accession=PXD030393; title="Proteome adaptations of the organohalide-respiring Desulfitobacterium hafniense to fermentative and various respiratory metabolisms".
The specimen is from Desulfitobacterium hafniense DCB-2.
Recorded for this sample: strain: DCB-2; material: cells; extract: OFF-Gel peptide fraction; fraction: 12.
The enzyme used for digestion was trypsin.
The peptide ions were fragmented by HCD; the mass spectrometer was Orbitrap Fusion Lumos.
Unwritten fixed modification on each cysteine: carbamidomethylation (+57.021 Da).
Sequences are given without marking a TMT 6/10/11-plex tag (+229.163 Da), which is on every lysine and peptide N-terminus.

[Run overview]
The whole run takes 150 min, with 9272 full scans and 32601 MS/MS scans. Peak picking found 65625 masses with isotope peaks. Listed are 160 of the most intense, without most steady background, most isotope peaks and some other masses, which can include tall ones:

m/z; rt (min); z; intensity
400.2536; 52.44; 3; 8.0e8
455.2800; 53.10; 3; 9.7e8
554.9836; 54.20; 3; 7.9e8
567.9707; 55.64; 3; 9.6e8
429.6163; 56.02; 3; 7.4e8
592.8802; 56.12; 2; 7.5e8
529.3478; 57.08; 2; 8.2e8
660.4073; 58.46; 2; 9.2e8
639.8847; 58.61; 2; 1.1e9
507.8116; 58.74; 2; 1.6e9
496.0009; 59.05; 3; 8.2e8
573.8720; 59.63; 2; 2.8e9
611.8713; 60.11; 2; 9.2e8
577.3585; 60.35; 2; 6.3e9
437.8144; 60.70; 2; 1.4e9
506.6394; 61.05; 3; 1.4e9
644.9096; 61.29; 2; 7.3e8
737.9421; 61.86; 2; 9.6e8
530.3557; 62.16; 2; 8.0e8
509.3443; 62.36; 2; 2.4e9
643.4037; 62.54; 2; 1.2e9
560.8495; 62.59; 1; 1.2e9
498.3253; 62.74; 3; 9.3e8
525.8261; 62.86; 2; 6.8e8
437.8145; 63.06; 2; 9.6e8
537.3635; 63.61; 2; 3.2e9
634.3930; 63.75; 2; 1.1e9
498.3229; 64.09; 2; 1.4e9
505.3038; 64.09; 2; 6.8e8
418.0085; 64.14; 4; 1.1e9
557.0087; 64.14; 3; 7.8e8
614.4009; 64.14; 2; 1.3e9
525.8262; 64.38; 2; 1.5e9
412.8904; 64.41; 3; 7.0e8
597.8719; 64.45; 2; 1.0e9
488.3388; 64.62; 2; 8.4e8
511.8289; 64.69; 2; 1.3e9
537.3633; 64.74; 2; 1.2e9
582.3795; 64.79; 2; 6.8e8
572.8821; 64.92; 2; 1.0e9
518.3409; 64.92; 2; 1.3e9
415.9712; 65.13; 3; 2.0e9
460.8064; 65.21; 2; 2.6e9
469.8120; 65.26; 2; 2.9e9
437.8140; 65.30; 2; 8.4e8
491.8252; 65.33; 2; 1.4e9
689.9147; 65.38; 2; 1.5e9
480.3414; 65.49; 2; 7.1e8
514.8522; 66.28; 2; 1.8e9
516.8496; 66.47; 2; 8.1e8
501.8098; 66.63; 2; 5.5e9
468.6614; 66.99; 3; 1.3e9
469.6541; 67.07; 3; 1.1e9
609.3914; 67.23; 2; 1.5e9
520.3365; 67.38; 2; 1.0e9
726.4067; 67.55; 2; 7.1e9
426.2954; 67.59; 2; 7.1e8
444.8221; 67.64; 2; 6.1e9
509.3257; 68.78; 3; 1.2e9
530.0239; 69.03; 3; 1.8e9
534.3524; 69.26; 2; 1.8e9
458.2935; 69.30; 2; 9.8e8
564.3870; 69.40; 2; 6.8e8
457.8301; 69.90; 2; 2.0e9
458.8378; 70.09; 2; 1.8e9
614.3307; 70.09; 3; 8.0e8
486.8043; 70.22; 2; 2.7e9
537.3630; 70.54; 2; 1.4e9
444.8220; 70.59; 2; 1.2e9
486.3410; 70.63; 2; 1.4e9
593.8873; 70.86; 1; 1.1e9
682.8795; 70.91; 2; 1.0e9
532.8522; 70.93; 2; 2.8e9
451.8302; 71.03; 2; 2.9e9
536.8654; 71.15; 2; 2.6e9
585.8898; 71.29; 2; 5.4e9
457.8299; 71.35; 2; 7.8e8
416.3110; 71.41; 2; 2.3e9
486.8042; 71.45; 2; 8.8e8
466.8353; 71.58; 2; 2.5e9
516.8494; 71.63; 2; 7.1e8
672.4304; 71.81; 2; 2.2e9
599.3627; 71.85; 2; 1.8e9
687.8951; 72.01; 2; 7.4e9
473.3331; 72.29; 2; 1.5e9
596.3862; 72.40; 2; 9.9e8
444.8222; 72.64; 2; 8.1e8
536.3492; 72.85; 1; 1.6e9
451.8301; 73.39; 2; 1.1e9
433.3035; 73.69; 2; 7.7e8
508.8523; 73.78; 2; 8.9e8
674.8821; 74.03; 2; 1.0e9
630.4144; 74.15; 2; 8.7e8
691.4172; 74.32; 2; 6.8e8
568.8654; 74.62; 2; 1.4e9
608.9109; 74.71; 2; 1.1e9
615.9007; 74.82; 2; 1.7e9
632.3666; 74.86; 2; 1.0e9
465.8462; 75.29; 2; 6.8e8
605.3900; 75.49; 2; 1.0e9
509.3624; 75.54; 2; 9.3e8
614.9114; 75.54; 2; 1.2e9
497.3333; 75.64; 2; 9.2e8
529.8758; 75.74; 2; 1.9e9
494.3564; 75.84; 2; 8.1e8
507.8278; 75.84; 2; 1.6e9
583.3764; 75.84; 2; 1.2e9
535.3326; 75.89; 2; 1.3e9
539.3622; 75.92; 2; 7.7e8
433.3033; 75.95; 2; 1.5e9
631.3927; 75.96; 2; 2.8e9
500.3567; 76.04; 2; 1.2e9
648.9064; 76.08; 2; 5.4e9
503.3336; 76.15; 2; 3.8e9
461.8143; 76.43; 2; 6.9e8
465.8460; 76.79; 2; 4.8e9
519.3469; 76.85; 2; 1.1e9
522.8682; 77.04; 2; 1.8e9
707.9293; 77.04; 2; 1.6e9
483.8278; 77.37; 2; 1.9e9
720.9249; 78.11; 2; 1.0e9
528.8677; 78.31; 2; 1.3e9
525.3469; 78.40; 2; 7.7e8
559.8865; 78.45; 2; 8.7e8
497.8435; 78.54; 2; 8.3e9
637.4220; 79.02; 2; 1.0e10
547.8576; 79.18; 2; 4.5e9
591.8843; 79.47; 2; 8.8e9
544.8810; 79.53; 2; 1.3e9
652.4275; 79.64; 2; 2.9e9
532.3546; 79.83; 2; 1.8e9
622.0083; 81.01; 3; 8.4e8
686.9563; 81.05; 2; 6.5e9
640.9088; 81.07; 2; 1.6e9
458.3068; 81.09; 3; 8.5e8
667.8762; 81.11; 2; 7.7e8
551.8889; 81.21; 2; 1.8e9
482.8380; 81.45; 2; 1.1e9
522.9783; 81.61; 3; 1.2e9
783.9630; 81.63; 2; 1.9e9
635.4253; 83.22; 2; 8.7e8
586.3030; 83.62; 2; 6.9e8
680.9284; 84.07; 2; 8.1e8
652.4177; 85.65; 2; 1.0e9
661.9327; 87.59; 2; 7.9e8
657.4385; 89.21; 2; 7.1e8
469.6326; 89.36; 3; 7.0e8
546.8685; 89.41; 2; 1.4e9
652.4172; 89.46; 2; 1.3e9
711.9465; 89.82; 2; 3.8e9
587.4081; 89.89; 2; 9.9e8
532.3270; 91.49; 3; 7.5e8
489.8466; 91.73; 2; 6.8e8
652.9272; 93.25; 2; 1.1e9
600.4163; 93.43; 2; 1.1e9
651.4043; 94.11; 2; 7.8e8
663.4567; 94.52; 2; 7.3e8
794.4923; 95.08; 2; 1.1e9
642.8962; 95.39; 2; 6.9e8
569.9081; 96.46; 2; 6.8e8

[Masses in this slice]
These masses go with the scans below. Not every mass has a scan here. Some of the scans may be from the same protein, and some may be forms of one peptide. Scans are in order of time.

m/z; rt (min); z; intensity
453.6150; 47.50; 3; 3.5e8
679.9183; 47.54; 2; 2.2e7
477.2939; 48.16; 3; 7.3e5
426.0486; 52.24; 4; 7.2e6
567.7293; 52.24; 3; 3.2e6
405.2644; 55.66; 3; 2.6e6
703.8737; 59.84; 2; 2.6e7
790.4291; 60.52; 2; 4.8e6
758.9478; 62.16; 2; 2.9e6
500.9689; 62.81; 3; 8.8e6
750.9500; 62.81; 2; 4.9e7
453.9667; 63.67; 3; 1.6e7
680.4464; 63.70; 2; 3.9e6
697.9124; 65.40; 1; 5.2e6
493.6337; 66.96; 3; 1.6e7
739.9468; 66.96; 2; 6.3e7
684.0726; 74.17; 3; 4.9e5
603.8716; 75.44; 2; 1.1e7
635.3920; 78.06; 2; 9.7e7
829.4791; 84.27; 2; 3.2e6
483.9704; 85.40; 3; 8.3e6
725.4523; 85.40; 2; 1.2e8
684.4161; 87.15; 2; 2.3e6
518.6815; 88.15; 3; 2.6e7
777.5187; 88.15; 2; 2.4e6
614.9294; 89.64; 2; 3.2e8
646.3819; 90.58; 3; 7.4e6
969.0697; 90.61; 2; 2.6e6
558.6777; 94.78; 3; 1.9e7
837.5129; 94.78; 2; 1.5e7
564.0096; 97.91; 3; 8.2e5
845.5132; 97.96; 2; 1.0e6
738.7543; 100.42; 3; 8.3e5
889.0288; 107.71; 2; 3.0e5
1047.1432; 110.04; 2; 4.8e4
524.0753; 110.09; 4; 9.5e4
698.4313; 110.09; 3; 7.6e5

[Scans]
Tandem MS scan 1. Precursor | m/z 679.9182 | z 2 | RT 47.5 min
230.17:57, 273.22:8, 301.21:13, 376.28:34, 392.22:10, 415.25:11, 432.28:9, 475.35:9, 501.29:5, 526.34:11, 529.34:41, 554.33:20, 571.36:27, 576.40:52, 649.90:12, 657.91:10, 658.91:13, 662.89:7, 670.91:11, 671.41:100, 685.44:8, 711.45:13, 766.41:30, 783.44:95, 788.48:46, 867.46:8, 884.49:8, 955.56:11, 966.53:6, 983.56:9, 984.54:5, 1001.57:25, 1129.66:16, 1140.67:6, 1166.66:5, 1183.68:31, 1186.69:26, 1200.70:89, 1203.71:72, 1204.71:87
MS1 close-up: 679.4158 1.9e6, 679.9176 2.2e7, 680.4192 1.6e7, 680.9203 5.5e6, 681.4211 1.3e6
Interpretation: ANRPDTVK 0.99
Explained peaks: 376.28 [y1], 475.35 [y2], 576.40 [y3], 788.48 [y5], 301.21 [b1], 415.25 [b2], 571.36 [b3], 783.44 [b5], 392.22 [b5 2+], 884.49 [b6], 983.56 [b7], 554.33 [b3-NH3], 766.41 [b5-NH3], 867.46 [b6-NH3], 966.53 [b7-NH3], 273.22 [a1], 955.56 [a7], 670.91 [p-H2O 2+], 671.41 [p-NH3 2+], 230.17 [tag ion]

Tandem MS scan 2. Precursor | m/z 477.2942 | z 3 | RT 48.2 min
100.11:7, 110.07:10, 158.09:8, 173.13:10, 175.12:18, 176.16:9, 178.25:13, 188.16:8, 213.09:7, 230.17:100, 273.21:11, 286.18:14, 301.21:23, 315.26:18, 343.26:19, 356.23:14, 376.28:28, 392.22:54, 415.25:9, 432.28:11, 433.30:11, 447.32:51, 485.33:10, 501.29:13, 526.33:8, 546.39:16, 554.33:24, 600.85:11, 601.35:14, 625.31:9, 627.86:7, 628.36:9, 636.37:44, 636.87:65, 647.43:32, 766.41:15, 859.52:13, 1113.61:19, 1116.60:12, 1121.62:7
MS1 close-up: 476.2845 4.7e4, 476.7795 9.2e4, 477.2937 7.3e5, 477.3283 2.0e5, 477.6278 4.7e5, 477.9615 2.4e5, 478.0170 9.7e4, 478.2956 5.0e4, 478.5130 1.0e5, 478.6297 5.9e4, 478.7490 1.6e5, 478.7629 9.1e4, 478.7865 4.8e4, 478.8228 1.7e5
Compared with scan 1, this peptide measures about 71.04 Da heavier. Recurring here: scan 1's b1, b2 and b5 2+. Shifted by that mass: that scan's y1 to 447.32 (y2 here), y2 to 546.39 (y3 here), y3 to 647.43 (y4 here), y5 to 859.52 (y6 here).
Interpretation: ANRPDTVKA 0.99
Explained peaks: 447.32 [y2], 546.39 [y3], 647.43 [y4], 859.52 [y6], 301.21 [b1], 415.25 [b2], 286.18 [b3 2+], 392.22 [b5 2+], 554.33 [b3-NH3], 766.41 [b5-NH3], 273.21 [a1], 230.17 [tag ion]

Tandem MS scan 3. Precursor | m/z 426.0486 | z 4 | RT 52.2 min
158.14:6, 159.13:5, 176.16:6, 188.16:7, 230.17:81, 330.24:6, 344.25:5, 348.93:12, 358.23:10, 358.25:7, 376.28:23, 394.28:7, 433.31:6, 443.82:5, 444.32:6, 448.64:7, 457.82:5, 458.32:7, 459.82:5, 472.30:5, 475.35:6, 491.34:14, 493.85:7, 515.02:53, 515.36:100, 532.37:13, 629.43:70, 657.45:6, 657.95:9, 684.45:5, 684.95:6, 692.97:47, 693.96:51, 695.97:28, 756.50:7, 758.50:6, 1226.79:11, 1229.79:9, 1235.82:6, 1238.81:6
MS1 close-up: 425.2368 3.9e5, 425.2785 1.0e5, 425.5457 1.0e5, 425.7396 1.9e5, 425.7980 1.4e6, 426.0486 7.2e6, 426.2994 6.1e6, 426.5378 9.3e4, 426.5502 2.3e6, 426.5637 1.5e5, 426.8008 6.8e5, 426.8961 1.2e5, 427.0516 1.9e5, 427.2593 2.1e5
Interpretation: QKKPGVK 0.99
Explained peaks: 376.28 [y1], 475.35 [y2], 532.37 [y3], 629.43 [y4], 493.85 [y5 2+], 358.23 [b1], 358.25 [b3 3+], 458.32 [y2-NH3], 330.24 [a1], 230.17 [tag ion]

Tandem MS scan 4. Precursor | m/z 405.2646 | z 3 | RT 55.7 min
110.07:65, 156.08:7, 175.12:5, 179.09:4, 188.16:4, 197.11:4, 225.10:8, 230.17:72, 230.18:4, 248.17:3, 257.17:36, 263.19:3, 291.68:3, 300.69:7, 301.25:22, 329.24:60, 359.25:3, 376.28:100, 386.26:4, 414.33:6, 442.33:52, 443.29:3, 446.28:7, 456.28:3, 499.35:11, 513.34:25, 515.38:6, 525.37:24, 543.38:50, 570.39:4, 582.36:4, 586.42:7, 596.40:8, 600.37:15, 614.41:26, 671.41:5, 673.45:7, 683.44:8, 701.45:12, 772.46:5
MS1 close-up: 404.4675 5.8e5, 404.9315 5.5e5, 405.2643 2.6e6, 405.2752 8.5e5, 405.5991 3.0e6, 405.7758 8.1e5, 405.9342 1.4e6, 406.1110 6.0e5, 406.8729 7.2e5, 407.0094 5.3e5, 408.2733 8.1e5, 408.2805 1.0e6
Interpretation: VITASHK 0.99
Explained peaks: 376.28 [y1], 513.34 [y2], 257.17 [y2 2+], 600.37 [y3], 300.69 [y3 2+], 671.41 [y4], 772.46 [y5], 329.24 [b1], 442.33 [b2], 543.38 [b3], 614.41 [b4], 701.45 [b5], 359.25 [y1-NH3], 582.36 [y3-H2O], 291.68 [y3-H2O 2+], 525.37 [b3-H2O], 596.40 [b4-H2O], 683.44 [b5-H2O], 301.25 [a1], 414.33 [a2], 515.38 [a3], 586.42 [a4], 673.45 [a5], 197.11 [int SH-CO], 225.10 [int SH], 110.07 [Imm-H], 230.17 [tag ion]

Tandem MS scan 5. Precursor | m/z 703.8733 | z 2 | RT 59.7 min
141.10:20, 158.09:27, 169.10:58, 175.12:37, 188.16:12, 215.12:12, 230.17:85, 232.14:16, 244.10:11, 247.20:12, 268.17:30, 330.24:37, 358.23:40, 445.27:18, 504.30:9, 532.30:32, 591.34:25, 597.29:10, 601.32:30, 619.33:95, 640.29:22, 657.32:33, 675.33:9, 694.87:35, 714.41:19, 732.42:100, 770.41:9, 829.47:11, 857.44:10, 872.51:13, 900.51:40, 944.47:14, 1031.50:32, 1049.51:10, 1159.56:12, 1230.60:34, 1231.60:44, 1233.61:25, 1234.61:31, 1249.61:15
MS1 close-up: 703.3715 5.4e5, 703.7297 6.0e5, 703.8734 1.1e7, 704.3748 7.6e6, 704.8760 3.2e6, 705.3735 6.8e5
Interpretation: unassigned

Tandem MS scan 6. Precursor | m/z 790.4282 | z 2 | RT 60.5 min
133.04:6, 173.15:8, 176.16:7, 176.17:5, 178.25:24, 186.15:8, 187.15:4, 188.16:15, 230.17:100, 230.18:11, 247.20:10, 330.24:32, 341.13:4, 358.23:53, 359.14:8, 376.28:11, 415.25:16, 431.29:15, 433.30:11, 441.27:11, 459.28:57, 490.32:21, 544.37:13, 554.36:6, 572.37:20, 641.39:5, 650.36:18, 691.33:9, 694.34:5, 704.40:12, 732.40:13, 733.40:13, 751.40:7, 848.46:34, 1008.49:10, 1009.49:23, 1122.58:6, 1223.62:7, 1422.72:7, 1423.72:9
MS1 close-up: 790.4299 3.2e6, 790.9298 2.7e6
Interpretation: QTICPTCGGK 0.99
Explained peaks: 376.28 [y1], 433.30 [y2], 490.32 [y3], 650.36 [y4], 751.40 [y5], 848.46 [y6], 1008.49 [y7], 358.23 [b1], 459.28 [b2], 572.37 [b3], 732.40 [b4], 441.27 [b2-H2O], 554.36 [b3-H2O], 330.24 [a1], 431.29 [a2], 544.37 [a3], 704.40 [a4], 341.13 [int CPT-H2O], 359.14 [int CPT], 133.04 [Imm-C(cam)], 230.17 [tag ion]

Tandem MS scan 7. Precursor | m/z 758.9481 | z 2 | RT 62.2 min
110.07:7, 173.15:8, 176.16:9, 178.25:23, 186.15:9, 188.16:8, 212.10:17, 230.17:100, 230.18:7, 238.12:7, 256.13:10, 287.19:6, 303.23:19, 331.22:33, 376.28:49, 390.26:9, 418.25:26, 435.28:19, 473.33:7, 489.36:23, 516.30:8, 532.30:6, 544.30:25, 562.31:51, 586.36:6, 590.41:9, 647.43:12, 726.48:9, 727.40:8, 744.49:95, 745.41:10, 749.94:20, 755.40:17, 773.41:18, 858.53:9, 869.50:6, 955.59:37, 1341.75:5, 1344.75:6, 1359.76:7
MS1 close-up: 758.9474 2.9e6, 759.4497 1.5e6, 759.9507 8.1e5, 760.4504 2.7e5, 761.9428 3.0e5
Interpretation: not identified

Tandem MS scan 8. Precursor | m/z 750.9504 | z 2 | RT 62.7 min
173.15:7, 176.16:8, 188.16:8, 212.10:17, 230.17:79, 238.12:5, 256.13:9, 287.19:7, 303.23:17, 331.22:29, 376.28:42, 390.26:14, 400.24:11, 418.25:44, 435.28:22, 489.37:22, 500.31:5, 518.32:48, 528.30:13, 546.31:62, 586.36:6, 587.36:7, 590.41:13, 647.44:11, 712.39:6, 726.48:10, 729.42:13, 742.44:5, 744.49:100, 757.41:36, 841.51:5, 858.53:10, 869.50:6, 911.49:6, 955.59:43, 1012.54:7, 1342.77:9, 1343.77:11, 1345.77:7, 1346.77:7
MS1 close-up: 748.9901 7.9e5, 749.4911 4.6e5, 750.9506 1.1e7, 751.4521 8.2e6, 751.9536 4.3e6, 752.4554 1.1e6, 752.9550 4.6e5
Interpretation: TSQPNPGTLK 0.99
Explained peaks: 376.28 [y1], 489.37 [y2], 590.41 [y3], 647.44 [y4], 744.49 [y5], 858.53 [y6], 955.59 [y7], 331.22 [b1], 418.25 [b2], 546.31 [b3], 757.41 [b5], 911.49 [b7], 1012.54 [b8], 726.48 [y5-H2O], 841.51 [y6-NH3], 400.24 [b2-H2O], 528.30 [b3-H2O], 303.23 [a1], 390.26 [a2], 518.32 [a3], 729.42 [a5], 742.44 [p-NH3 2+], 212.10 [int PN], 238.12 [int PGT-H2O], 256.13 [int PGT], 230.17 [tag ion]

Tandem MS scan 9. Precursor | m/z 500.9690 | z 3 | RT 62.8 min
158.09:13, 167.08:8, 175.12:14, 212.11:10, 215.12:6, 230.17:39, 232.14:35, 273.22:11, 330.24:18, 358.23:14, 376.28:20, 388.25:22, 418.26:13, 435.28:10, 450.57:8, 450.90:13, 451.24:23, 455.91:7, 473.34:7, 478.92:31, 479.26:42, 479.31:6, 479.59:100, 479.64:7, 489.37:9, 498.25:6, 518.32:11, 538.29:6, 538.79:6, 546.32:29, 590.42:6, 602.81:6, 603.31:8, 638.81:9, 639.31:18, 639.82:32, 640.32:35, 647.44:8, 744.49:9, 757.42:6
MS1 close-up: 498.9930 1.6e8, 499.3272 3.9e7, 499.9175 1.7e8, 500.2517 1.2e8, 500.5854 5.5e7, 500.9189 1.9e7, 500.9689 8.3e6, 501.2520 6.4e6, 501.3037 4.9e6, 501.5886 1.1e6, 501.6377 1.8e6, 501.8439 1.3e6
Same neutral mass as scan 8, at another charge and at about the same time. Recurring here: scan 8's b2, b3, b5, y1, y2, y3, y4 and y5.
Interpretation: TSQPNPGTLK 0.99
Explained peaks: 376.28 [y1], 489.37 [y2], 590.42 [y3], 647.44 [y4], 744.49 [y5], 418.26 [b2], 546.32 [b3], 757.42 [b5], 518.32 [a3], 230.17 [tag ion]

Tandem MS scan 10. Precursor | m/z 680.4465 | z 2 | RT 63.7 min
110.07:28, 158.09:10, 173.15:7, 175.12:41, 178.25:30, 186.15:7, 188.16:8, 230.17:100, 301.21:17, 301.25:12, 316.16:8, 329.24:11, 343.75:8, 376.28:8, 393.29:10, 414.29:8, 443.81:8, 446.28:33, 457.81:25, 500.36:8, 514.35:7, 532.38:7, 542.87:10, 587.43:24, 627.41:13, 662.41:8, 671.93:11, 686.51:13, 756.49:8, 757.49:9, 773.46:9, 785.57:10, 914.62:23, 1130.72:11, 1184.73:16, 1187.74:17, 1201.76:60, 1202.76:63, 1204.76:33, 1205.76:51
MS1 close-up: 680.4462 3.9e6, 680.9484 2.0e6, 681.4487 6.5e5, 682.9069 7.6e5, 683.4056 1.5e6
Interpretation: KVVELGTR 0.99
Explained peaks: 175.12 [y1], 446.28 [y4], 773.46 [y7], 587.43 [b1], 686.51 [b2], 785.57 [b3], 914.62 [b4], 457.81 [b4 2+], 514.35 [b5 2+], 542.87 [b6 2+], 158.09 [y1-NH3], 316.16 [y3-NH3], 671.93 [p-NH3 2+], 230.17 [tag ion]

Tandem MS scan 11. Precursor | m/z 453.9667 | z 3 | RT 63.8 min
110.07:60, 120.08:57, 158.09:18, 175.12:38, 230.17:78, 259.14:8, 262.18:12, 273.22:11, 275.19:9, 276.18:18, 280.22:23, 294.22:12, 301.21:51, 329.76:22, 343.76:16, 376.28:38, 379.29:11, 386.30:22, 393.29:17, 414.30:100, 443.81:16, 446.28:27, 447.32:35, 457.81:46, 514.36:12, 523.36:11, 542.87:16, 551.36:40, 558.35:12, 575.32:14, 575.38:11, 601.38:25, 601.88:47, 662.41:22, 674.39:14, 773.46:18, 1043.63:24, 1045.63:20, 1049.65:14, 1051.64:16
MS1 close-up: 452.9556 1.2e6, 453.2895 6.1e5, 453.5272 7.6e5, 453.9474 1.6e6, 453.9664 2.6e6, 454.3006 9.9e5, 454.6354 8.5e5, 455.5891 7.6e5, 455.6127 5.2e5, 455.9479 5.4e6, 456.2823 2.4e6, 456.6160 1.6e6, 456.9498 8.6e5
The same neutral mass as scan 10, in a different charge state and at about the same time. The peaks in common include that scan's b4 2+, b5 2+, b6 2+, y1, y4 and y7.
Interpretation: KVVELGTR 0.99
Explained peaks: 175.12 [y1], 446.28 [y4], 575.32 [y5], 674.39 [y6], 773.46 [y7], 294.22 [b1 2+], 343.76 [b2 2+], 393.29 [b3 2+], 457.81 [b4 2+], 514.36 [b5 2+], 542.87 [b6 2+], 158.09 [y1-NH3], 259.14 [y2-NH3], 230.17 [tag ion]

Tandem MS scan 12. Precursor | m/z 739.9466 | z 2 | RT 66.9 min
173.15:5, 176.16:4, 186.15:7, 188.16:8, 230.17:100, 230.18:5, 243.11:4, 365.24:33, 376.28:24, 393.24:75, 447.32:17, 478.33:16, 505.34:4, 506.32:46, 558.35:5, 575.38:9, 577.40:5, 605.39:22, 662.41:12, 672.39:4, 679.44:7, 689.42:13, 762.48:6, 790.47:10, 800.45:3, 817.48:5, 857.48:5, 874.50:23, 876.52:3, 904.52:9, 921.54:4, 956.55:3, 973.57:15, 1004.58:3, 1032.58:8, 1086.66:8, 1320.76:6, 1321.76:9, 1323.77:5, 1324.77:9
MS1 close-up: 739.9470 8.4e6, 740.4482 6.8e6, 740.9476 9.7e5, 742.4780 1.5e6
Interpretation: YIVGQNQAK 0.99
Explained peaks: 376.28 [y1], 447.32 [y2], 575.38 [y3], 689.42 [y4], 817.48 [y5], 874.50 [y6], 973.57 [y7], 1086.66 [y8], 393.24 [b1], 506.32 [b2], 605.39 [b3], 662.41 [b4], 790.47 [b5], 904.52 [b6], 1032.58 [b7], 558.35 [y3-NH3], 672.39 [y4-NH3], 800.45 [y5-NH3], 857.48 [y6-NH3], 956.55 [y7-NH3], 365.24 [a1], 478.33 [a2], 577.40 [a3], 762.48 [a5], 876.52 [a6], 1004.58 [a7], 243.11 [int QN], 230.17 [tag ion]

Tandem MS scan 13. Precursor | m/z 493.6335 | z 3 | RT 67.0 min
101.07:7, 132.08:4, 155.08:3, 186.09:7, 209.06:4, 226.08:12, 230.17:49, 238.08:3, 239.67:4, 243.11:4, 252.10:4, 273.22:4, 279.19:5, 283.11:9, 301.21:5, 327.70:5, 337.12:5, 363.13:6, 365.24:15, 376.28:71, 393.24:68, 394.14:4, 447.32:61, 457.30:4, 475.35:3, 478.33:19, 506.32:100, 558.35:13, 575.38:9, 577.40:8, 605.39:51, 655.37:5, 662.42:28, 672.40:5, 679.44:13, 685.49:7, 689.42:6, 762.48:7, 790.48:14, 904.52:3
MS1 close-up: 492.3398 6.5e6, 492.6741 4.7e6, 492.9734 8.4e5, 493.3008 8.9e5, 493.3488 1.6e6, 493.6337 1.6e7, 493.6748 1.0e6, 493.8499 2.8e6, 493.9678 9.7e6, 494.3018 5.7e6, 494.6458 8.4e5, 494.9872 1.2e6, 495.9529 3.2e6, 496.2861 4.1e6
The same neutral mass as scan 12, at another charge and at about the same time. The peaks in common include that scan's b3, b4, b5, b6, y1, y2, y3 and y4.
Interpretation: YIVGQNQAK 0.99
Explained peaks: 376.28 [y1], 447.32 [y2], 575.38 [y3], 689.42 [y4], 393.24 [b1], 506.32 [b2], 605.39 [b3], 662.42 [b4], 790.48 [b5], 904.52 [b6], 558.35 [y3-NH3], 672.40 [y4-NH3], 365.24 [a1], 478.33 [a2], 577.40 [a3], 762.48 [a5], 186.09 [int GQ], 243.11 [int QN], 101.07 [Imm-Q], 230.17 [tag ion]

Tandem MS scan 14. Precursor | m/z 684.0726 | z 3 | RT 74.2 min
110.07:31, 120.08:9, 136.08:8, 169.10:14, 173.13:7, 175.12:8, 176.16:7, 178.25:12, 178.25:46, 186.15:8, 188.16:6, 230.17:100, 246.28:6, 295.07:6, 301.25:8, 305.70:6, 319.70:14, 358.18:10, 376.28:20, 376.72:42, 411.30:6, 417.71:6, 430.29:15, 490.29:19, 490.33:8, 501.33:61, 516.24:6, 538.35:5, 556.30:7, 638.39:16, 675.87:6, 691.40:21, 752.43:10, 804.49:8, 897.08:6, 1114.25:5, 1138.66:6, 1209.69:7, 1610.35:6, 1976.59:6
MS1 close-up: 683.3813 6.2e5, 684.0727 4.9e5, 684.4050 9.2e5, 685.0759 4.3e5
Interpretation: SLAHNINPAVISNNK 0.99
Explained peaks: 376.28 [y1], 490.33 [y2], 691.40 [y4], 804.49 [y5], 430.29 [b2], 501.33 [b3], 638.39 [b4], 319.70 [b4 2+], 752.43 [b5], 376.72 [b5 2+], 490.29 [b7 2+], 169.10 [int PA], 110.07 [Imm-H], 230.17 [tag ion]

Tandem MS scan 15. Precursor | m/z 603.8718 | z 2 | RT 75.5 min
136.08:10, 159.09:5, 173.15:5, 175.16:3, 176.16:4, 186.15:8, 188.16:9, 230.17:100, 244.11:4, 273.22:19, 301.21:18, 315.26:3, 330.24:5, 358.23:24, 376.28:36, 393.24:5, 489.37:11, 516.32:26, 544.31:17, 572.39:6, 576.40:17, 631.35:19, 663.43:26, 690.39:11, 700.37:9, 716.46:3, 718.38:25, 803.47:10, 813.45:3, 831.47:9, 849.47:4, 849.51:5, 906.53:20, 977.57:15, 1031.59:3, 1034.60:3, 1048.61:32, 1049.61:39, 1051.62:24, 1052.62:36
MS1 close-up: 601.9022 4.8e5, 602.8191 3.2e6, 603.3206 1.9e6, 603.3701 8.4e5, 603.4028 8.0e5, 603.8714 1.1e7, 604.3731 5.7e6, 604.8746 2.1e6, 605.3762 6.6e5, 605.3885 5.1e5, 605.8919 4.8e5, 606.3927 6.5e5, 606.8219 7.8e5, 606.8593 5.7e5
Interpretation: AGWSSIK 0.99
Explained peaks: 376.28 [y1], 489.37 [y2], 576.40 [y3], 663.43 [y4], 849.51 [y5], 906.53 [y6], 301.21 [b1], 358.23 [b2], 544.31 [b3], 631.35 [b4], 718.38 [b5], 831.47 [b6], 700.37 [b5-H2O], 813.45 [b6-H2O], 273.22 [a1], 330.24 [a2], 516.32 [a3], 690.39 [a5], 803.47 [a6], 244.11 [int GW], 159.09 [Imm-W], 230.17 [tag ion]

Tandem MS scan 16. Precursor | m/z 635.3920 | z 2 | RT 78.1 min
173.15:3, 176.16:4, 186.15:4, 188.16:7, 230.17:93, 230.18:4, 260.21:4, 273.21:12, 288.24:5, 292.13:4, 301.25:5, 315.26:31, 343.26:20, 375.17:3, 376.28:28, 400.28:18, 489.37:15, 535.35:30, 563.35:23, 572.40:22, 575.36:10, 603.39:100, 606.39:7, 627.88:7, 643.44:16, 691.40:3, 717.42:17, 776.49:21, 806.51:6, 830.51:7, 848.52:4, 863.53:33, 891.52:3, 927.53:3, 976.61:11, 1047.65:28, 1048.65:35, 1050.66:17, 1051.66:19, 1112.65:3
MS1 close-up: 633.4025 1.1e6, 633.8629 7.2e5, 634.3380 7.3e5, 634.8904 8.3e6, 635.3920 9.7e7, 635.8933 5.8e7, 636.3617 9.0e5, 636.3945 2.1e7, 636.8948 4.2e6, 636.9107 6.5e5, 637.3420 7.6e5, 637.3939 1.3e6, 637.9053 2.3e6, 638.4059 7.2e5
Interpretation: IGYAM[Oxidation]IK 0.98
Explained peaks: 376.28 [y1], 489.37 [y2], 927.53 [y6], 343.26 [b1], 400.28 [b2], 563.35 [b3], 572.40 [y3-CH4SO], 643.44 [y4-CH4SO], 806.51 [y5-CH4SO], 863.53 [y6-CH4SO], 717.42 [b5-CH4SO], 830.51 [b6-CH4SO], 315.26 [a1], 535.35 [a3], 603.39 [p-CH4SO 2+], 292.13 [int GYA], 230.17 [tag ion]

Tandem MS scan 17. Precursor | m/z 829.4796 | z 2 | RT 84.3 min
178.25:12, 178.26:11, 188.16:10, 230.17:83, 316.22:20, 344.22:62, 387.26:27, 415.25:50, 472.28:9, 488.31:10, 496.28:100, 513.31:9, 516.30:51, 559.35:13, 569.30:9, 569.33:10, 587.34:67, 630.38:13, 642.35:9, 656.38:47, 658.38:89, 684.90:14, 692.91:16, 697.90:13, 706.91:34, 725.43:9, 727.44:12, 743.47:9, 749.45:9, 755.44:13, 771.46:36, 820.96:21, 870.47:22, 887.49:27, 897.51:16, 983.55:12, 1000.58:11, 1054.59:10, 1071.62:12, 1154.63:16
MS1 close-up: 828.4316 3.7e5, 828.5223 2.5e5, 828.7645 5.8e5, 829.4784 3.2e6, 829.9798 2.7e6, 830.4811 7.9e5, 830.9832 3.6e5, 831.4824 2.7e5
Interpretation: unknown

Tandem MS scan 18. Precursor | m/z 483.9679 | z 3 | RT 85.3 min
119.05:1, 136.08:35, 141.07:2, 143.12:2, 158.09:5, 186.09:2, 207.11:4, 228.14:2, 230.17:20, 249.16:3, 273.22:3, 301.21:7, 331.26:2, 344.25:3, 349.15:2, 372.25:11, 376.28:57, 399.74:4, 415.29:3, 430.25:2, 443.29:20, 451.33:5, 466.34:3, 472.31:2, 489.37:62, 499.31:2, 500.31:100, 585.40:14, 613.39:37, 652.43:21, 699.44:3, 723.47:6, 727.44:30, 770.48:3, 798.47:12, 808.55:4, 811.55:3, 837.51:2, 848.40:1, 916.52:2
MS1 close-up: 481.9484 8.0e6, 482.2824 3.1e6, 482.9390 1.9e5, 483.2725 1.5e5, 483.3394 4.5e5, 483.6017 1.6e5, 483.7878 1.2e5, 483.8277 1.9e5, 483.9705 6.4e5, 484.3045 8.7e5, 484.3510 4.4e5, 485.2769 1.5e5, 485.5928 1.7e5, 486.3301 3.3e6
Interpretation: AAAGINAYLK 0.90
Explained peaks: 376.28 [y1], 489.37 [y2], 652.43 [y3], 723.47 [y4], 837.51 [y5], 301.21 [b1], 372.25 [b2], 443.29 [b3], 500.31 [b4], 613.39 [b5], 727.44 [b6], 798.47 [b7], 273.22 [a1], 344.25 [a2], 415.29 [a3], 472.31 [a4], 585.40 [a5], 699.44 [a6], 770.48 [a7], 158.09 [int NA-CO], 186.09 [int NA], 228.14 [int IN], 349.15 [int NAY], 136.08 [Imm-Y], 230.17 [tag ion]

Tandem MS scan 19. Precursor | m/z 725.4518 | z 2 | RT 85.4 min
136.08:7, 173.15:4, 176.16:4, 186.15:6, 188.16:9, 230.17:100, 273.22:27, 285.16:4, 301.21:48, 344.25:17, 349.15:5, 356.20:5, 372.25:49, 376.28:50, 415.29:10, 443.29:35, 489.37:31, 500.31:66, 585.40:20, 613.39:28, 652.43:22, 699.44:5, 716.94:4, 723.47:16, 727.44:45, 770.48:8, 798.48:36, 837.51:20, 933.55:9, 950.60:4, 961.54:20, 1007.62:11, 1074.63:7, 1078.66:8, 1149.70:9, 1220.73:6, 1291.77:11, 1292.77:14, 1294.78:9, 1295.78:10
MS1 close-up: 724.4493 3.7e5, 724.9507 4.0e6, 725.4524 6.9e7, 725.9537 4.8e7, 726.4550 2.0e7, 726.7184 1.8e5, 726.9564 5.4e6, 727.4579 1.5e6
The same neutral mass as scan 18, at another charge and at about the same time. Recurring here: that scan's b5, b6, b7, y1, y2, y3, y4 and y5.
Interpretation: AAAGINAYLK 0.99
Explained peaks: 376.28 [y1], 489.37 [y2], 652.43 [y3], 723.47 [y4], 837.51 [y5], 950.60 [y6], 1007.62 [y7], 1078.66 [y8], 1149.70 [y9], 301.21 [b1], 372.25 [b2], 443.29 [b3], 500.31 [b4], 613.39 [b5], 727.44 [b6], 798.48 [b7], 961.54 [b8], 1074.63 [b9], 273.22 [a1], 344.25 [a2], 415.29 [a3], 585.40 [a5], 699.44 [a6], 770.48 [a7], 933.55 [a8], 716.94 [p-NH3 2+], 285.16 [int GIN], 349.15 [int NAY], 356.20 [int AGIN], 136.08 [Imm-Y], 230.17 [tag ion]

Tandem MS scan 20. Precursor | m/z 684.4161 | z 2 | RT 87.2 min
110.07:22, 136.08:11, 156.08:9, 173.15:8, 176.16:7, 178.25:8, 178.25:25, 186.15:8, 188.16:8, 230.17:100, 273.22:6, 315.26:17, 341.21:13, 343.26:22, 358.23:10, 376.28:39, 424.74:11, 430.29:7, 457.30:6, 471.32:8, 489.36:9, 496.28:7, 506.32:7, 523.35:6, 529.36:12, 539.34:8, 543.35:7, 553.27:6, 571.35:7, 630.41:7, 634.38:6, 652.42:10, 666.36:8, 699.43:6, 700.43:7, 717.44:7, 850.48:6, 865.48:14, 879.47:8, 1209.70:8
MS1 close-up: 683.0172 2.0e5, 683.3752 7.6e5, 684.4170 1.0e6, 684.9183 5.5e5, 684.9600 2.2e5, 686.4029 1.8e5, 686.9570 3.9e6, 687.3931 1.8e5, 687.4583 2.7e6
Interpretation: CYLVNIK 0.95
Explained peaks: 376.28 [y1], 489.36 [y2], 553.27 [b2], 666.36 [b3], 879.47 [b5], 136.08 [Imm-Y], 230.17 [tag ion]

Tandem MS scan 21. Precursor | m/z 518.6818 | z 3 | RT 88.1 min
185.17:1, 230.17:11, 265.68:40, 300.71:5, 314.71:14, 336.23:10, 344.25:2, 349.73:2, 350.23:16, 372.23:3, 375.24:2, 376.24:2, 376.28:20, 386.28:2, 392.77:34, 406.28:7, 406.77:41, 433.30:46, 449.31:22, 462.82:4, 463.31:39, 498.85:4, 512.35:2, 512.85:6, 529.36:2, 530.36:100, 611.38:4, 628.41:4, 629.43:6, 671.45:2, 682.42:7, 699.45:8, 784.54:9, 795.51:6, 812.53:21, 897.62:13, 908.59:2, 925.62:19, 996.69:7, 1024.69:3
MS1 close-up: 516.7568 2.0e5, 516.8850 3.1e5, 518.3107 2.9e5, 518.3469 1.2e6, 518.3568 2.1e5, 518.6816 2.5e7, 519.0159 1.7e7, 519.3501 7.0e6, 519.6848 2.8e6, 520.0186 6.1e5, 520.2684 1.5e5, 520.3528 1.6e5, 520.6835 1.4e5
Interpretation: RLEALLVPGK 0.99
Explained peaks: 376.28 [y1], 433.30 [y2], 530.36 [y3], 265.68 [y3 2+], 629.43 [y4], 386.28 [b1], 628.41 [b3], 314.71 [b3 2+], 699.45 [b4], 350.23 [b4 2+], 812.53 [b5], 406.77 [b5 2+], 925.62 [b6], 463.31 [b6 2+], 1024.69 [b7], 512.85 [b7 2+], 512.35 [y3-H2O], 611.38 [b3-NH3], 682.42 [b4-NH3], 795.51 [b5-NH3], 908.59 [b6-NH3], 671.45 [a4], 784.54 [a5], 897.62 [a6], 996.69 [a7], 230.17 [tag ion]

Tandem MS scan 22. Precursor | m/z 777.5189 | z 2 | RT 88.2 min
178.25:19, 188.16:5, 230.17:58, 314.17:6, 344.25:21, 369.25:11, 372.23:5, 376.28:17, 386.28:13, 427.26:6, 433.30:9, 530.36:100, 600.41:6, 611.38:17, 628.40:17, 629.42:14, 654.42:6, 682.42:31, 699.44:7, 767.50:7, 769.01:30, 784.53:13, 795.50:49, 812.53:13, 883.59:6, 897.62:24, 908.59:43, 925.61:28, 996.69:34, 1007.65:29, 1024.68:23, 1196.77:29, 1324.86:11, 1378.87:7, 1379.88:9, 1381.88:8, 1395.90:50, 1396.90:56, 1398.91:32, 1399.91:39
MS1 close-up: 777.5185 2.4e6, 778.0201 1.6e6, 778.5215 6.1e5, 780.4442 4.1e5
Same neutral mass as scan 21, in a different charge state and at about the same time. Recurring here: scan 21's b4, b5, b6, b7, y1, y2, y3 and y4.
Interpretation: RLEALLVPGK 0.99
Explained peaks: 376.28 [y1], 433.30 [y2], 530.36 [y3], 629.42 [y4], 386.28 [b1], 628.40 [b3], 699.44 [b4], 812.53 [b5], 925.61 [b6], 1024.68 [b7], 611.38 [b3-NH3], 682.42 [b4-NH3], 795.50 [b5-NH3], 908.59 [b6-NH3], 1007.65 [b7-NH3], 600.41 [a3], 784.53 [a5], 897.62 [a6], 996.69 [a7], 769.01 [p-NH3 2+], 314.17 [int LEA], 427.26 [int LEAL], 230.17 [tag ion]

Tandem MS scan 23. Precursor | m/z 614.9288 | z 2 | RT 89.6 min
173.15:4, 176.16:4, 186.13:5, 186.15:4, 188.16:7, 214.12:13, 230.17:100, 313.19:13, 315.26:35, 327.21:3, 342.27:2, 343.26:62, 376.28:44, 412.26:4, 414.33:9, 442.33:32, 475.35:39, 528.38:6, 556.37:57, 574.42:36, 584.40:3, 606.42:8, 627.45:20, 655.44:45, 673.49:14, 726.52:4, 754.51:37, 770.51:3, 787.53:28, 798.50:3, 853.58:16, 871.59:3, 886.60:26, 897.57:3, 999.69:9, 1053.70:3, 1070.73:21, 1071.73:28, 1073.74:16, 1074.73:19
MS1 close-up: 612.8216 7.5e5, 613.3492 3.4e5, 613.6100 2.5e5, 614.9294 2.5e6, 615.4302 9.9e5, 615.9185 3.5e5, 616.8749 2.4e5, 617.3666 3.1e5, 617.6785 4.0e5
Interpretation: LVNVVVK 0.99
Explained peaks: 376.28 [y1], 475.35 [y2], 574.42 [y3], 673.49 [y4], 787.53 [y5], 886.60 [y6], 343.26 [b1], 442.33 [b2], 556.37 [b3], 655.44 [b4], 754.51 [b5], 853.58 [b6], 770.51 [y5-NH3], 315.26 [a1], 414.33 [a2], 528.38 [a3], 627.45 [a4], 726.52 [a5], 606.42 [p-NH3 2+], 186.13 [int VN-CO], 214.12 [int VN], 313.19 [int VNV], 412.26 [int VNVV], 230.17 [tag ion]

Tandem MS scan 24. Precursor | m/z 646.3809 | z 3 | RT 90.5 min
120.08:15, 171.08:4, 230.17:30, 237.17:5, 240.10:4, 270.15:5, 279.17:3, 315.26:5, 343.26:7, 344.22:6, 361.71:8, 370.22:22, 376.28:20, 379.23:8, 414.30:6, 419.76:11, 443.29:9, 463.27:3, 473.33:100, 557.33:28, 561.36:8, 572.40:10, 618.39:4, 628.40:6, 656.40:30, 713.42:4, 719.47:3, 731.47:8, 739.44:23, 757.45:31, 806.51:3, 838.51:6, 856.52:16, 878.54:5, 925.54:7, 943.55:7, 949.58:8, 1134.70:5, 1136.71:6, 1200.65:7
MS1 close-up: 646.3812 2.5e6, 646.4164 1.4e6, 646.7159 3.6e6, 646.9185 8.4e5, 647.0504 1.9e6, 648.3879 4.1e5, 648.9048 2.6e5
Interpretation: NVNVTVSTSSFVPK 0.99
Explained peaks: 376.28 [y1], 473.33 [y2], 237.17 [y2 2+], 572.40 [y3], 719.47 [y4], 806.51 [y5], 344.22 [b1], 443.29 [b2], 557.33 [b3], 656.40 [b4], 757.45 [b5], 856.52 [b6], 943.55 [b7], 739.44 [b5-H2O], 838.51 [b6-H2O], 925.54 [b7-H2O], 1200.65 [b10-H2O], 628.40 [a4], 120.08 [Imm-F], 230.17 [tag ion]

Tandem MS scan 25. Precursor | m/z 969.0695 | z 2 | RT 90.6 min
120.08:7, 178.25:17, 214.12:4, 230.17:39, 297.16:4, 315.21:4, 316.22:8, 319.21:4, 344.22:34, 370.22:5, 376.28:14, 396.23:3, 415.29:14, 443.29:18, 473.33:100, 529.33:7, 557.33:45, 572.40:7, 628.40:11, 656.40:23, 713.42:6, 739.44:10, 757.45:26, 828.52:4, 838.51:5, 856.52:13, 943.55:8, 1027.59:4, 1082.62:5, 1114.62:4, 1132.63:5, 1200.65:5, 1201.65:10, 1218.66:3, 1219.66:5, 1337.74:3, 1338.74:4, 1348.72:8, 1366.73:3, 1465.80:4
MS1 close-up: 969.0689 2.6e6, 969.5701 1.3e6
The same neutral mass as scan 24, in a different charge state and at about the same time. The peaks in common include scan 24's b3, b4, b5, b6, b7, y1, y2 and y3.
Interpretation: NVNVTVSTSSFVPK 0.99
Explained peaks: 376.28 [y1], 473.33 [y2], 572.40 [y3], 344.22 [b1], 443.29 [b2], 557.33 [b3], 656.40 [b4], 757.45 [b5], 856.52 [b6], 943.55 [b7], 1218.66 [b10], 739.44 [b5-H2O], 838.51 [b6-H2O], 1200.65 [b10-H2O], 316.22 [a1], 415.29 [a2], 529.33 [a3], 628.40 [a4], 828.52 [a6], 214.12 [int VN], 120.08 [Imm-F], 230.17 [tag ion], 1219.66 [b10 13C]

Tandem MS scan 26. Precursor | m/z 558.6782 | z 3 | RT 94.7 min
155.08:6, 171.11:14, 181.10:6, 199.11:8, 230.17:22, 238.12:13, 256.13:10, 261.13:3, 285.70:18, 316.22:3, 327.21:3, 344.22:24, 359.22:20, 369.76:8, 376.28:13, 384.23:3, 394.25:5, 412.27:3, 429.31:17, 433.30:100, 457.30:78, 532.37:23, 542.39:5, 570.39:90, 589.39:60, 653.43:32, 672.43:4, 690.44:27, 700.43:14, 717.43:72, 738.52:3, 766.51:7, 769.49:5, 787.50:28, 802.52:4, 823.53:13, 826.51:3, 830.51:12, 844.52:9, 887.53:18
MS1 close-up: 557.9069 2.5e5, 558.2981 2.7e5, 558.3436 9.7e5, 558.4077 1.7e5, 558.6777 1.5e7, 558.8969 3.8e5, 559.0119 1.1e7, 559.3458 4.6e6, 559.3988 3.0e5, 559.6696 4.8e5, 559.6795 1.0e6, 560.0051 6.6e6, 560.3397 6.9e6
Interpretation: NILM[Oxidation]IGPTGVGK 0.99
Explained peaks: 376.28 [y1], 433.30 [y2], 532.37 [y3], 589.39 [y4], 690.44 [y5], 787.50 [y6], 394.25 [y6 2+], 844.52 [y7], 344.22 [b1], 457.30 [b2], 570.39 [b3], 717.43 [b4], 830.51 [b5], 887.53 [b6], 672.43 [y5-H2O], 769.49 [y6-H2O], 826.51 [y7-H2O], 653.43 [b4-CH4SO], 766.51 [b5-CH4SO], 823.53 [b6-CH4SO], 316.22 [a1], 429.31 [a2], 542.39 [a3], 802.52 [a5], 155.08 [int GP], 171.11 [int IG], 181.10 [int PT-H2O], 199.11 [int PT], 238.12 [int GPT-H2O], 256.13 [int GPT], 261.13 [int LM[Oxidation]], 230.17 [tag ion]

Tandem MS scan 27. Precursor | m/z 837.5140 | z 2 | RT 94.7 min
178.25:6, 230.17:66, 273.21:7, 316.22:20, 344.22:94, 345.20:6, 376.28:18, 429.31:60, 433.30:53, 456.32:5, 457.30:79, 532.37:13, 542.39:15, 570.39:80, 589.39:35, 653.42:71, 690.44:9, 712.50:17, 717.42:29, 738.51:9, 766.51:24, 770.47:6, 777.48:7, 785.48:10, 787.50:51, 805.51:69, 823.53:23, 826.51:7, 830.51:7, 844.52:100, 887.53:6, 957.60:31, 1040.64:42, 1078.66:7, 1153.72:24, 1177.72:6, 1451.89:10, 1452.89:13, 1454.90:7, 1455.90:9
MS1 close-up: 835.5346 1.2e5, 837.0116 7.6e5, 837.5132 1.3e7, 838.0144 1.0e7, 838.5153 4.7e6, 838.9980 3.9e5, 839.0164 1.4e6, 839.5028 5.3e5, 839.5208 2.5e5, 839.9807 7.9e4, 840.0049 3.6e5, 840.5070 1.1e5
Same neutral mass as scan 26, in a different charge state and at about the same time. Recurring here: scan 26's b6, y1, y2, y3, y4, y5, y6 and y7.
Interpretation: NILM[Oxidation]IGPTGVGK 0.99
Explained peaks: 376.28 [y1], 433.30 [y2], 532.37 [y3], 589.39 [y4], 690.44 [y5], 787.50 [y6], 844.52 [y7], 957.60 [y8], 344.22 [b1], 457.30 [b2], 570.39 [b3], 717.42 [b4], 830.51 [b5], 887.53 [b6], 770.47 [y6-NH3], 826.51 [y7-H2O], 1040.64 [y9-CH4SO], 1153.72 [y10-CH4SO], 653.42 [b4-CH4SO], 766.51 [b5-CH4SO], 823.53 [b6-CH4SO], 1078.66 [b9-CH4SO], 1177.72 [b10-CH4SO], 316.22 [a1], 429.31 [a2], 542.39 [a3], 805.51 [p-CH4SO 2+], 230.17 [tag ion]

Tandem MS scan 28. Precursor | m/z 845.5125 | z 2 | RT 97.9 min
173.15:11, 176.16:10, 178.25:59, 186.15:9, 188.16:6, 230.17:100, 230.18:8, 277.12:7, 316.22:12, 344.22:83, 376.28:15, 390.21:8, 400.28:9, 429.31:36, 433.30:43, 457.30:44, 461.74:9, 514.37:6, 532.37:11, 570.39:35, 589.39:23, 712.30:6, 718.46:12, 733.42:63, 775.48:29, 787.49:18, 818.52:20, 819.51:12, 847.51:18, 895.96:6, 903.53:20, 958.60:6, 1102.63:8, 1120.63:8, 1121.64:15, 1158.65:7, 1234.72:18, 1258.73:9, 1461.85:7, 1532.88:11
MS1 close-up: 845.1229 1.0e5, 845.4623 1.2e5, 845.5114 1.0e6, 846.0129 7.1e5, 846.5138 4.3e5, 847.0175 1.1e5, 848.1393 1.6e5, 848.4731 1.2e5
Compared with scan 27, the neutral mass is about 16.00 Da heavier. Recurring here: that scan's b1, b2, b3, y1, y2, y3, y4 and y6. Moved by the same mass: scan 27's b4 to 733.42, b6 to 903.53.
Interpretation: NILM[Dioxidation]IGPTGVGK 0.90
Explained peaks: 376.28 [y1], 433.30 [y2], 532.37 [y3], 589.39 [y4], 787.49 [y6], 1120.63 [y9], 344.22 [b1], 457.30 [b2], 570.39 [b3], 733.42 [b4], 903.53 [b6], 1158.65 [b9], 1102.63 [y9-H2O], 316.22 [a1], 429.31 [a2], 277.12 [int LM[Dioxidation]], 390.21 [int ILM[Dioxidation]], 230.17 [tag ion]

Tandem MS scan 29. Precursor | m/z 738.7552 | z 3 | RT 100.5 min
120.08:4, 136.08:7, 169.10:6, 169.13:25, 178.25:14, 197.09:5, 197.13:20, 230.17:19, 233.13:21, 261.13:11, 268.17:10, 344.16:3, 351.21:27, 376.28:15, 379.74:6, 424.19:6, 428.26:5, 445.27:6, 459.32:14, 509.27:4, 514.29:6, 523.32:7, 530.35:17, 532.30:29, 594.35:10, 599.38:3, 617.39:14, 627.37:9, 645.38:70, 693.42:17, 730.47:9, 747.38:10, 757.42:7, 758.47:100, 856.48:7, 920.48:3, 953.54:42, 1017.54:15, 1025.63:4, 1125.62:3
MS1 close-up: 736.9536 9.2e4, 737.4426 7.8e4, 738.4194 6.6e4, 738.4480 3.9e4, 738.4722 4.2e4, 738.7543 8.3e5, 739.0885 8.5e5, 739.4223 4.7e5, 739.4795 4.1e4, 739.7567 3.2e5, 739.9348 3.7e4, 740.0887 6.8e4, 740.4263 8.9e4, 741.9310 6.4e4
Interpretation: SGASLLPVATAPYYAM[Oxidation]K 0.99
Explained peaks: 376.28 [y1], 523.32 [y2], 594.35 [y3], 757.42 [y4], 920.48 [y5], 1017.54 [y6], 509.27 [y6 2+], 445.27 [b3], 532.30 [b4], 645.38 [b5], 758.47 [b6], 1025.63 [b9], 459.32 [y2-CH4SO], 530.35 [y3-CH4SO], 693.42 [y4-CH4SO], 856.48 [y5-CH4SO], 953.54 [y6-CH4SO], 1125.62 [y8-CH4SO], 514.29 [b4-H2O], 627.37 [b5-H2O], 617.39 [a5], 730.47 [a6], 169.10 [int AP], 169.13 [int PV-CO], 197.13 [int PV], 233.13 [int PY-CO], 261.13 [int PY], 268.17 [int PVA], 424.19 [int PYY], 136.08 [Imm-Y], 230.17 [tag ion]

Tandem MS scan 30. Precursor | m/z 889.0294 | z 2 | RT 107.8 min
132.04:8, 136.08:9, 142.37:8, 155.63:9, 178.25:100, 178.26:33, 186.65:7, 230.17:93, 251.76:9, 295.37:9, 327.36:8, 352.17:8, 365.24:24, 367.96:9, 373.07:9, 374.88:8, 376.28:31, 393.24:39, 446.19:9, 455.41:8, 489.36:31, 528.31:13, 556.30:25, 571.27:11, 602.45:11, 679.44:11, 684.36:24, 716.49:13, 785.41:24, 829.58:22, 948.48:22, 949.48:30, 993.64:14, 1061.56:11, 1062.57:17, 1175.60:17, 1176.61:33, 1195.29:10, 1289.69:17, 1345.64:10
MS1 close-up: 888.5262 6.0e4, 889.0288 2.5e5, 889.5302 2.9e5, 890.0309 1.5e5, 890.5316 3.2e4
Interpretation: YYQTYLNILK 0.99
Explained peaks: 376.28 [y1], 489.36 [y2], 602.45 [y3], 716.49 [y4], 829.58 [y5], 393.24 [b1], 556.30 [b2], 684.36 [b3], 785.41 [b4], 948.48 [b5], 1061.56 [b6], 1175.60 [b7], 365.24 [a1], 528.31 [a2], 136.08 [Imm-Y], 230.17 [tag ion]

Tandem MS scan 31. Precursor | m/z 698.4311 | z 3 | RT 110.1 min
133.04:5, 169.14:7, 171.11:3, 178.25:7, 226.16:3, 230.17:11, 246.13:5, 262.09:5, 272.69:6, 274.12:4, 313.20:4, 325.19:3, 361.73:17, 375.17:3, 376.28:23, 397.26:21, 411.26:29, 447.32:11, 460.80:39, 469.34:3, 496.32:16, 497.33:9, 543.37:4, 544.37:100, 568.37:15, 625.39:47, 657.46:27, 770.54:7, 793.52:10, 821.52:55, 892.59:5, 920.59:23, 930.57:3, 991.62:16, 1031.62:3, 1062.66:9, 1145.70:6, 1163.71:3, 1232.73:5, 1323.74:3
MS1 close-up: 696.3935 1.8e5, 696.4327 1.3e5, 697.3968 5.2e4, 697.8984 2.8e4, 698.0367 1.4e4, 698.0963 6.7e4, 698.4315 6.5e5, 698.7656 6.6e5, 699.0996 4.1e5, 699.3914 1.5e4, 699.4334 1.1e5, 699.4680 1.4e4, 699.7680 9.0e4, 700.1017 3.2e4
Interpretation: GPLAGPVVAATCILPAK 0.99
Explained peaks: 376.28 [y1], 447.32 [y2], 544.37 [y3], 272.69 [y3 2+], 657.46 [y4], 770.54 [y5], 930.57 [y6], 1031.62 [y7], 497.33 [b3], 568.37 [b4], 625.39 [b5], 821.52 [b7], 920.59 [b8], 991.62 [b9], 1062.66 [b10], 1163.71 [b11], 1323.74 [b12], 1145.70 [b11-H2O], 469.34 [a3], 793.52 [a7], 892.59 [a8], 171.11 [int VA], 246.13 [int CI-CO], 262.09 [int TC], 274.12 [int CI], 325.19 [int AGPV], 375.17 [int TCI], 133.04 [Imm-C(cam)], 230.17 [tag ion]

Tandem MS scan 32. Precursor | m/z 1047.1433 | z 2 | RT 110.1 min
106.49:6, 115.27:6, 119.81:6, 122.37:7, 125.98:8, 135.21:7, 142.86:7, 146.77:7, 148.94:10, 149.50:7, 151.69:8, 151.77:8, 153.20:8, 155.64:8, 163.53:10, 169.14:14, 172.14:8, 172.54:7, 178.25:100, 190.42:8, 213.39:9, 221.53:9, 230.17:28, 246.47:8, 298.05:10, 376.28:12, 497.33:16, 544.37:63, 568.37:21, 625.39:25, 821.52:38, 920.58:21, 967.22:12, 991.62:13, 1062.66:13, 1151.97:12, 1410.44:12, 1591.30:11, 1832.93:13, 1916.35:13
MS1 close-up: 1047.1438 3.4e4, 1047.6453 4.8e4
Same neutral mass as scan 31, at another charge and at about the same time. Recurring here: scan 31's b4, b5, b7, b8, b9, b10, y1 and y3.
Interpretation: GPLAGPVVAATCILPAK 0.99
Explained peaks: 376.28 [y1], 544.37 [y3], 497.33 [b3], 568.37 [b4], 625.39 [b5], 821.52 [b7], 920.58 [b8], 991.62 [b9], 1062.66 [b10], 230.17 [tag ion]

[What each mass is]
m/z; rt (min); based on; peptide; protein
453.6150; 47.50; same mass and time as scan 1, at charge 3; ANRPDTVK; GatB/YqeY domain-containing protein (B8FUM6)
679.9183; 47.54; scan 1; ANRPDTVK; GatB/YqeY domain-containing protein (B8FUM6)
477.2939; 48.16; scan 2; ANRPDTVKA; GatB/YqeY domain-containing protein (B8FUM6)
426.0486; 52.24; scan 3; QKKPGVK; cysteine synthase (B8G0Z3)
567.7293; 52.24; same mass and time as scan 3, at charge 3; QKKPGVK; cysteine synthase (B8G0Z3)
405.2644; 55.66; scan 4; VITASHK; GAF modulated sigma54 specific transcriptional regulator, Fis family (B8G1B8)
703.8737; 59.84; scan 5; unknown; -
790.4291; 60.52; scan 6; QTICPTCGGK; leuS
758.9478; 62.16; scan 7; unknown; -
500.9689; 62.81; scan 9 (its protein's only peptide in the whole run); TSQPNPGTLK; DegV family protein (B8FWG0) (rests on one peptide)
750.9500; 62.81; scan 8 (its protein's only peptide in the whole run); TSQPNPGTLK; DegV family protein (B8FWG0) (rests on one peptide)
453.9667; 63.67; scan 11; KVVELGTR; Radical SAM domain protein (B8FUS6)
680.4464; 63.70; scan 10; KVVELGTR; Radical SAM domain protein (B8FUS6)
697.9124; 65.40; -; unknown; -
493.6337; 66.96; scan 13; YIVGQNQAK; hslU
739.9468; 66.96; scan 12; YIVGQNQAK; hslU
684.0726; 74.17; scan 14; SLAHNINPAVISNNK; GAF modulated sigma54 specific transcriptional regulator, Fis family (B8G1B8)
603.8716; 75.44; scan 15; AGWSSIK; Radical SAM domain protein (B8FUS6)
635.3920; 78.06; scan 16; IGYAM[Oxidation]IK; cysteine synthase (B8G0Z3)
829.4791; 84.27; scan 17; unknown; -
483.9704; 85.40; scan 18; AAAGINAYLK; Glutamate synthase (NADPH), homotetrameric (B8FQ58)
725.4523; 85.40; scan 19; AAAGINAYLK; Glutamate synthase (NADPH), homotetrameric (B8FQ58)
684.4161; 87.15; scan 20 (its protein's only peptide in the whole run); CYLVNIK; Stage 0 sporulation protein A homolog (B8FVL1) (rests on one peptide)
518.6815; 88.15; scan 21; RLEALLVPGK; hslU
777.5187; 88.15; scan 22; RLEALLVPGK; hslU
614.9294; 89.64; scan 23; LVNVVVK; leuS
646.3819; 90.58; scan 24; NVNVTVSTSSFVPK; Radical SAM domain protein (B8FUS6)
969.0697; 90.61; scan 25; NVNVTVSTSSFVPK; Radical SAM domain protein (B8FUS6)
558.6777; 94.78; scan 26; NILM[Oxidation]IGPTGVGK; hslU
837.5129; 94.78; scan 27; NILM[Oxidation]IGPTGVGK; hslU
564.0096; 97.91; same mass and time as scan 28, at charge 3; NILM[Dioxidation]IGPTGVGK; hslU
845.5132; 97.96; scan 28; NILM[Dioxidation]IGPTGVGK; hslU
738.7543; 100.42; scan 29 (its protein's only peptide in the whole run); SGASLLPVATAPYYAM[Oxidation]K; Fumarate reductase/succinate dehydrogenase flavoprotein domain protein (B8FPE6) (rests on one peptide)
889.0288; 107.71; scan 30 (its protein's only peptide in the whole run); YYQTYLNILK; DSY1109 (rests on one peptide)
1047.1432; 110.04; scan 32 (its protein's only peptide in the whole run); GPLAGPVVAATCILPAK; rnhB (rests on one peptide)
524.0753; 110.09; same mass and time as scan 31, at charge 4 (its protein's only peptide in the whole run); GPLAGPVVAATCILPAK; rnhB (rests on one peptide)
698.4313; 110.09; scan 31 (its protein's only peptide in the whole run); GPLAGPVVAATCILPAK; rnhB (rests on one peptide)

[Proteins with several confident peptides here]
- Scans 1 and 2: 2 peptides of GatB/YqeY domain-containing protein (Dhaf_4291, B8FUM6). These scans cover residues 72-80 of its 150 residues.
- Scans 3 and 16: 2 peptides of cysteine synthase (Dhaf_1149, B8G0Z3). These scans cover residues 50-56 and 195-201 of its 311 residues.
- Scans 4 and 14: 2 peptides of GAF modulated sigma54 specific transcriptional regulator, Fis family (Dhaf_3148, B8G1B8). These scans cover residues 31-45 and 456-462 of its 628 residues.
- Scans 6 and 23: 2 peptides of Leucine--tRNA ligase (leuS, B8FUR3). These scans cover residues 481-490 and 821-827 of its 827 residues.
- Scans 10, 11, 15, 24 and 25: 3 peptides of Radical SAM domain protein (Dhaf_4341, B8FUS6). These scans cover residues 405-411, 435-442 and 447-460 of its 618 residues.
- Scans 12, 13, 21, 22, 26, 27 and 28: 3 peptides of ATP-dependent protease ATPase subunit HslU (hslU, B8FRG8). These scans cover residues 16-24, 52-63 and 130-139 of its 458 residues.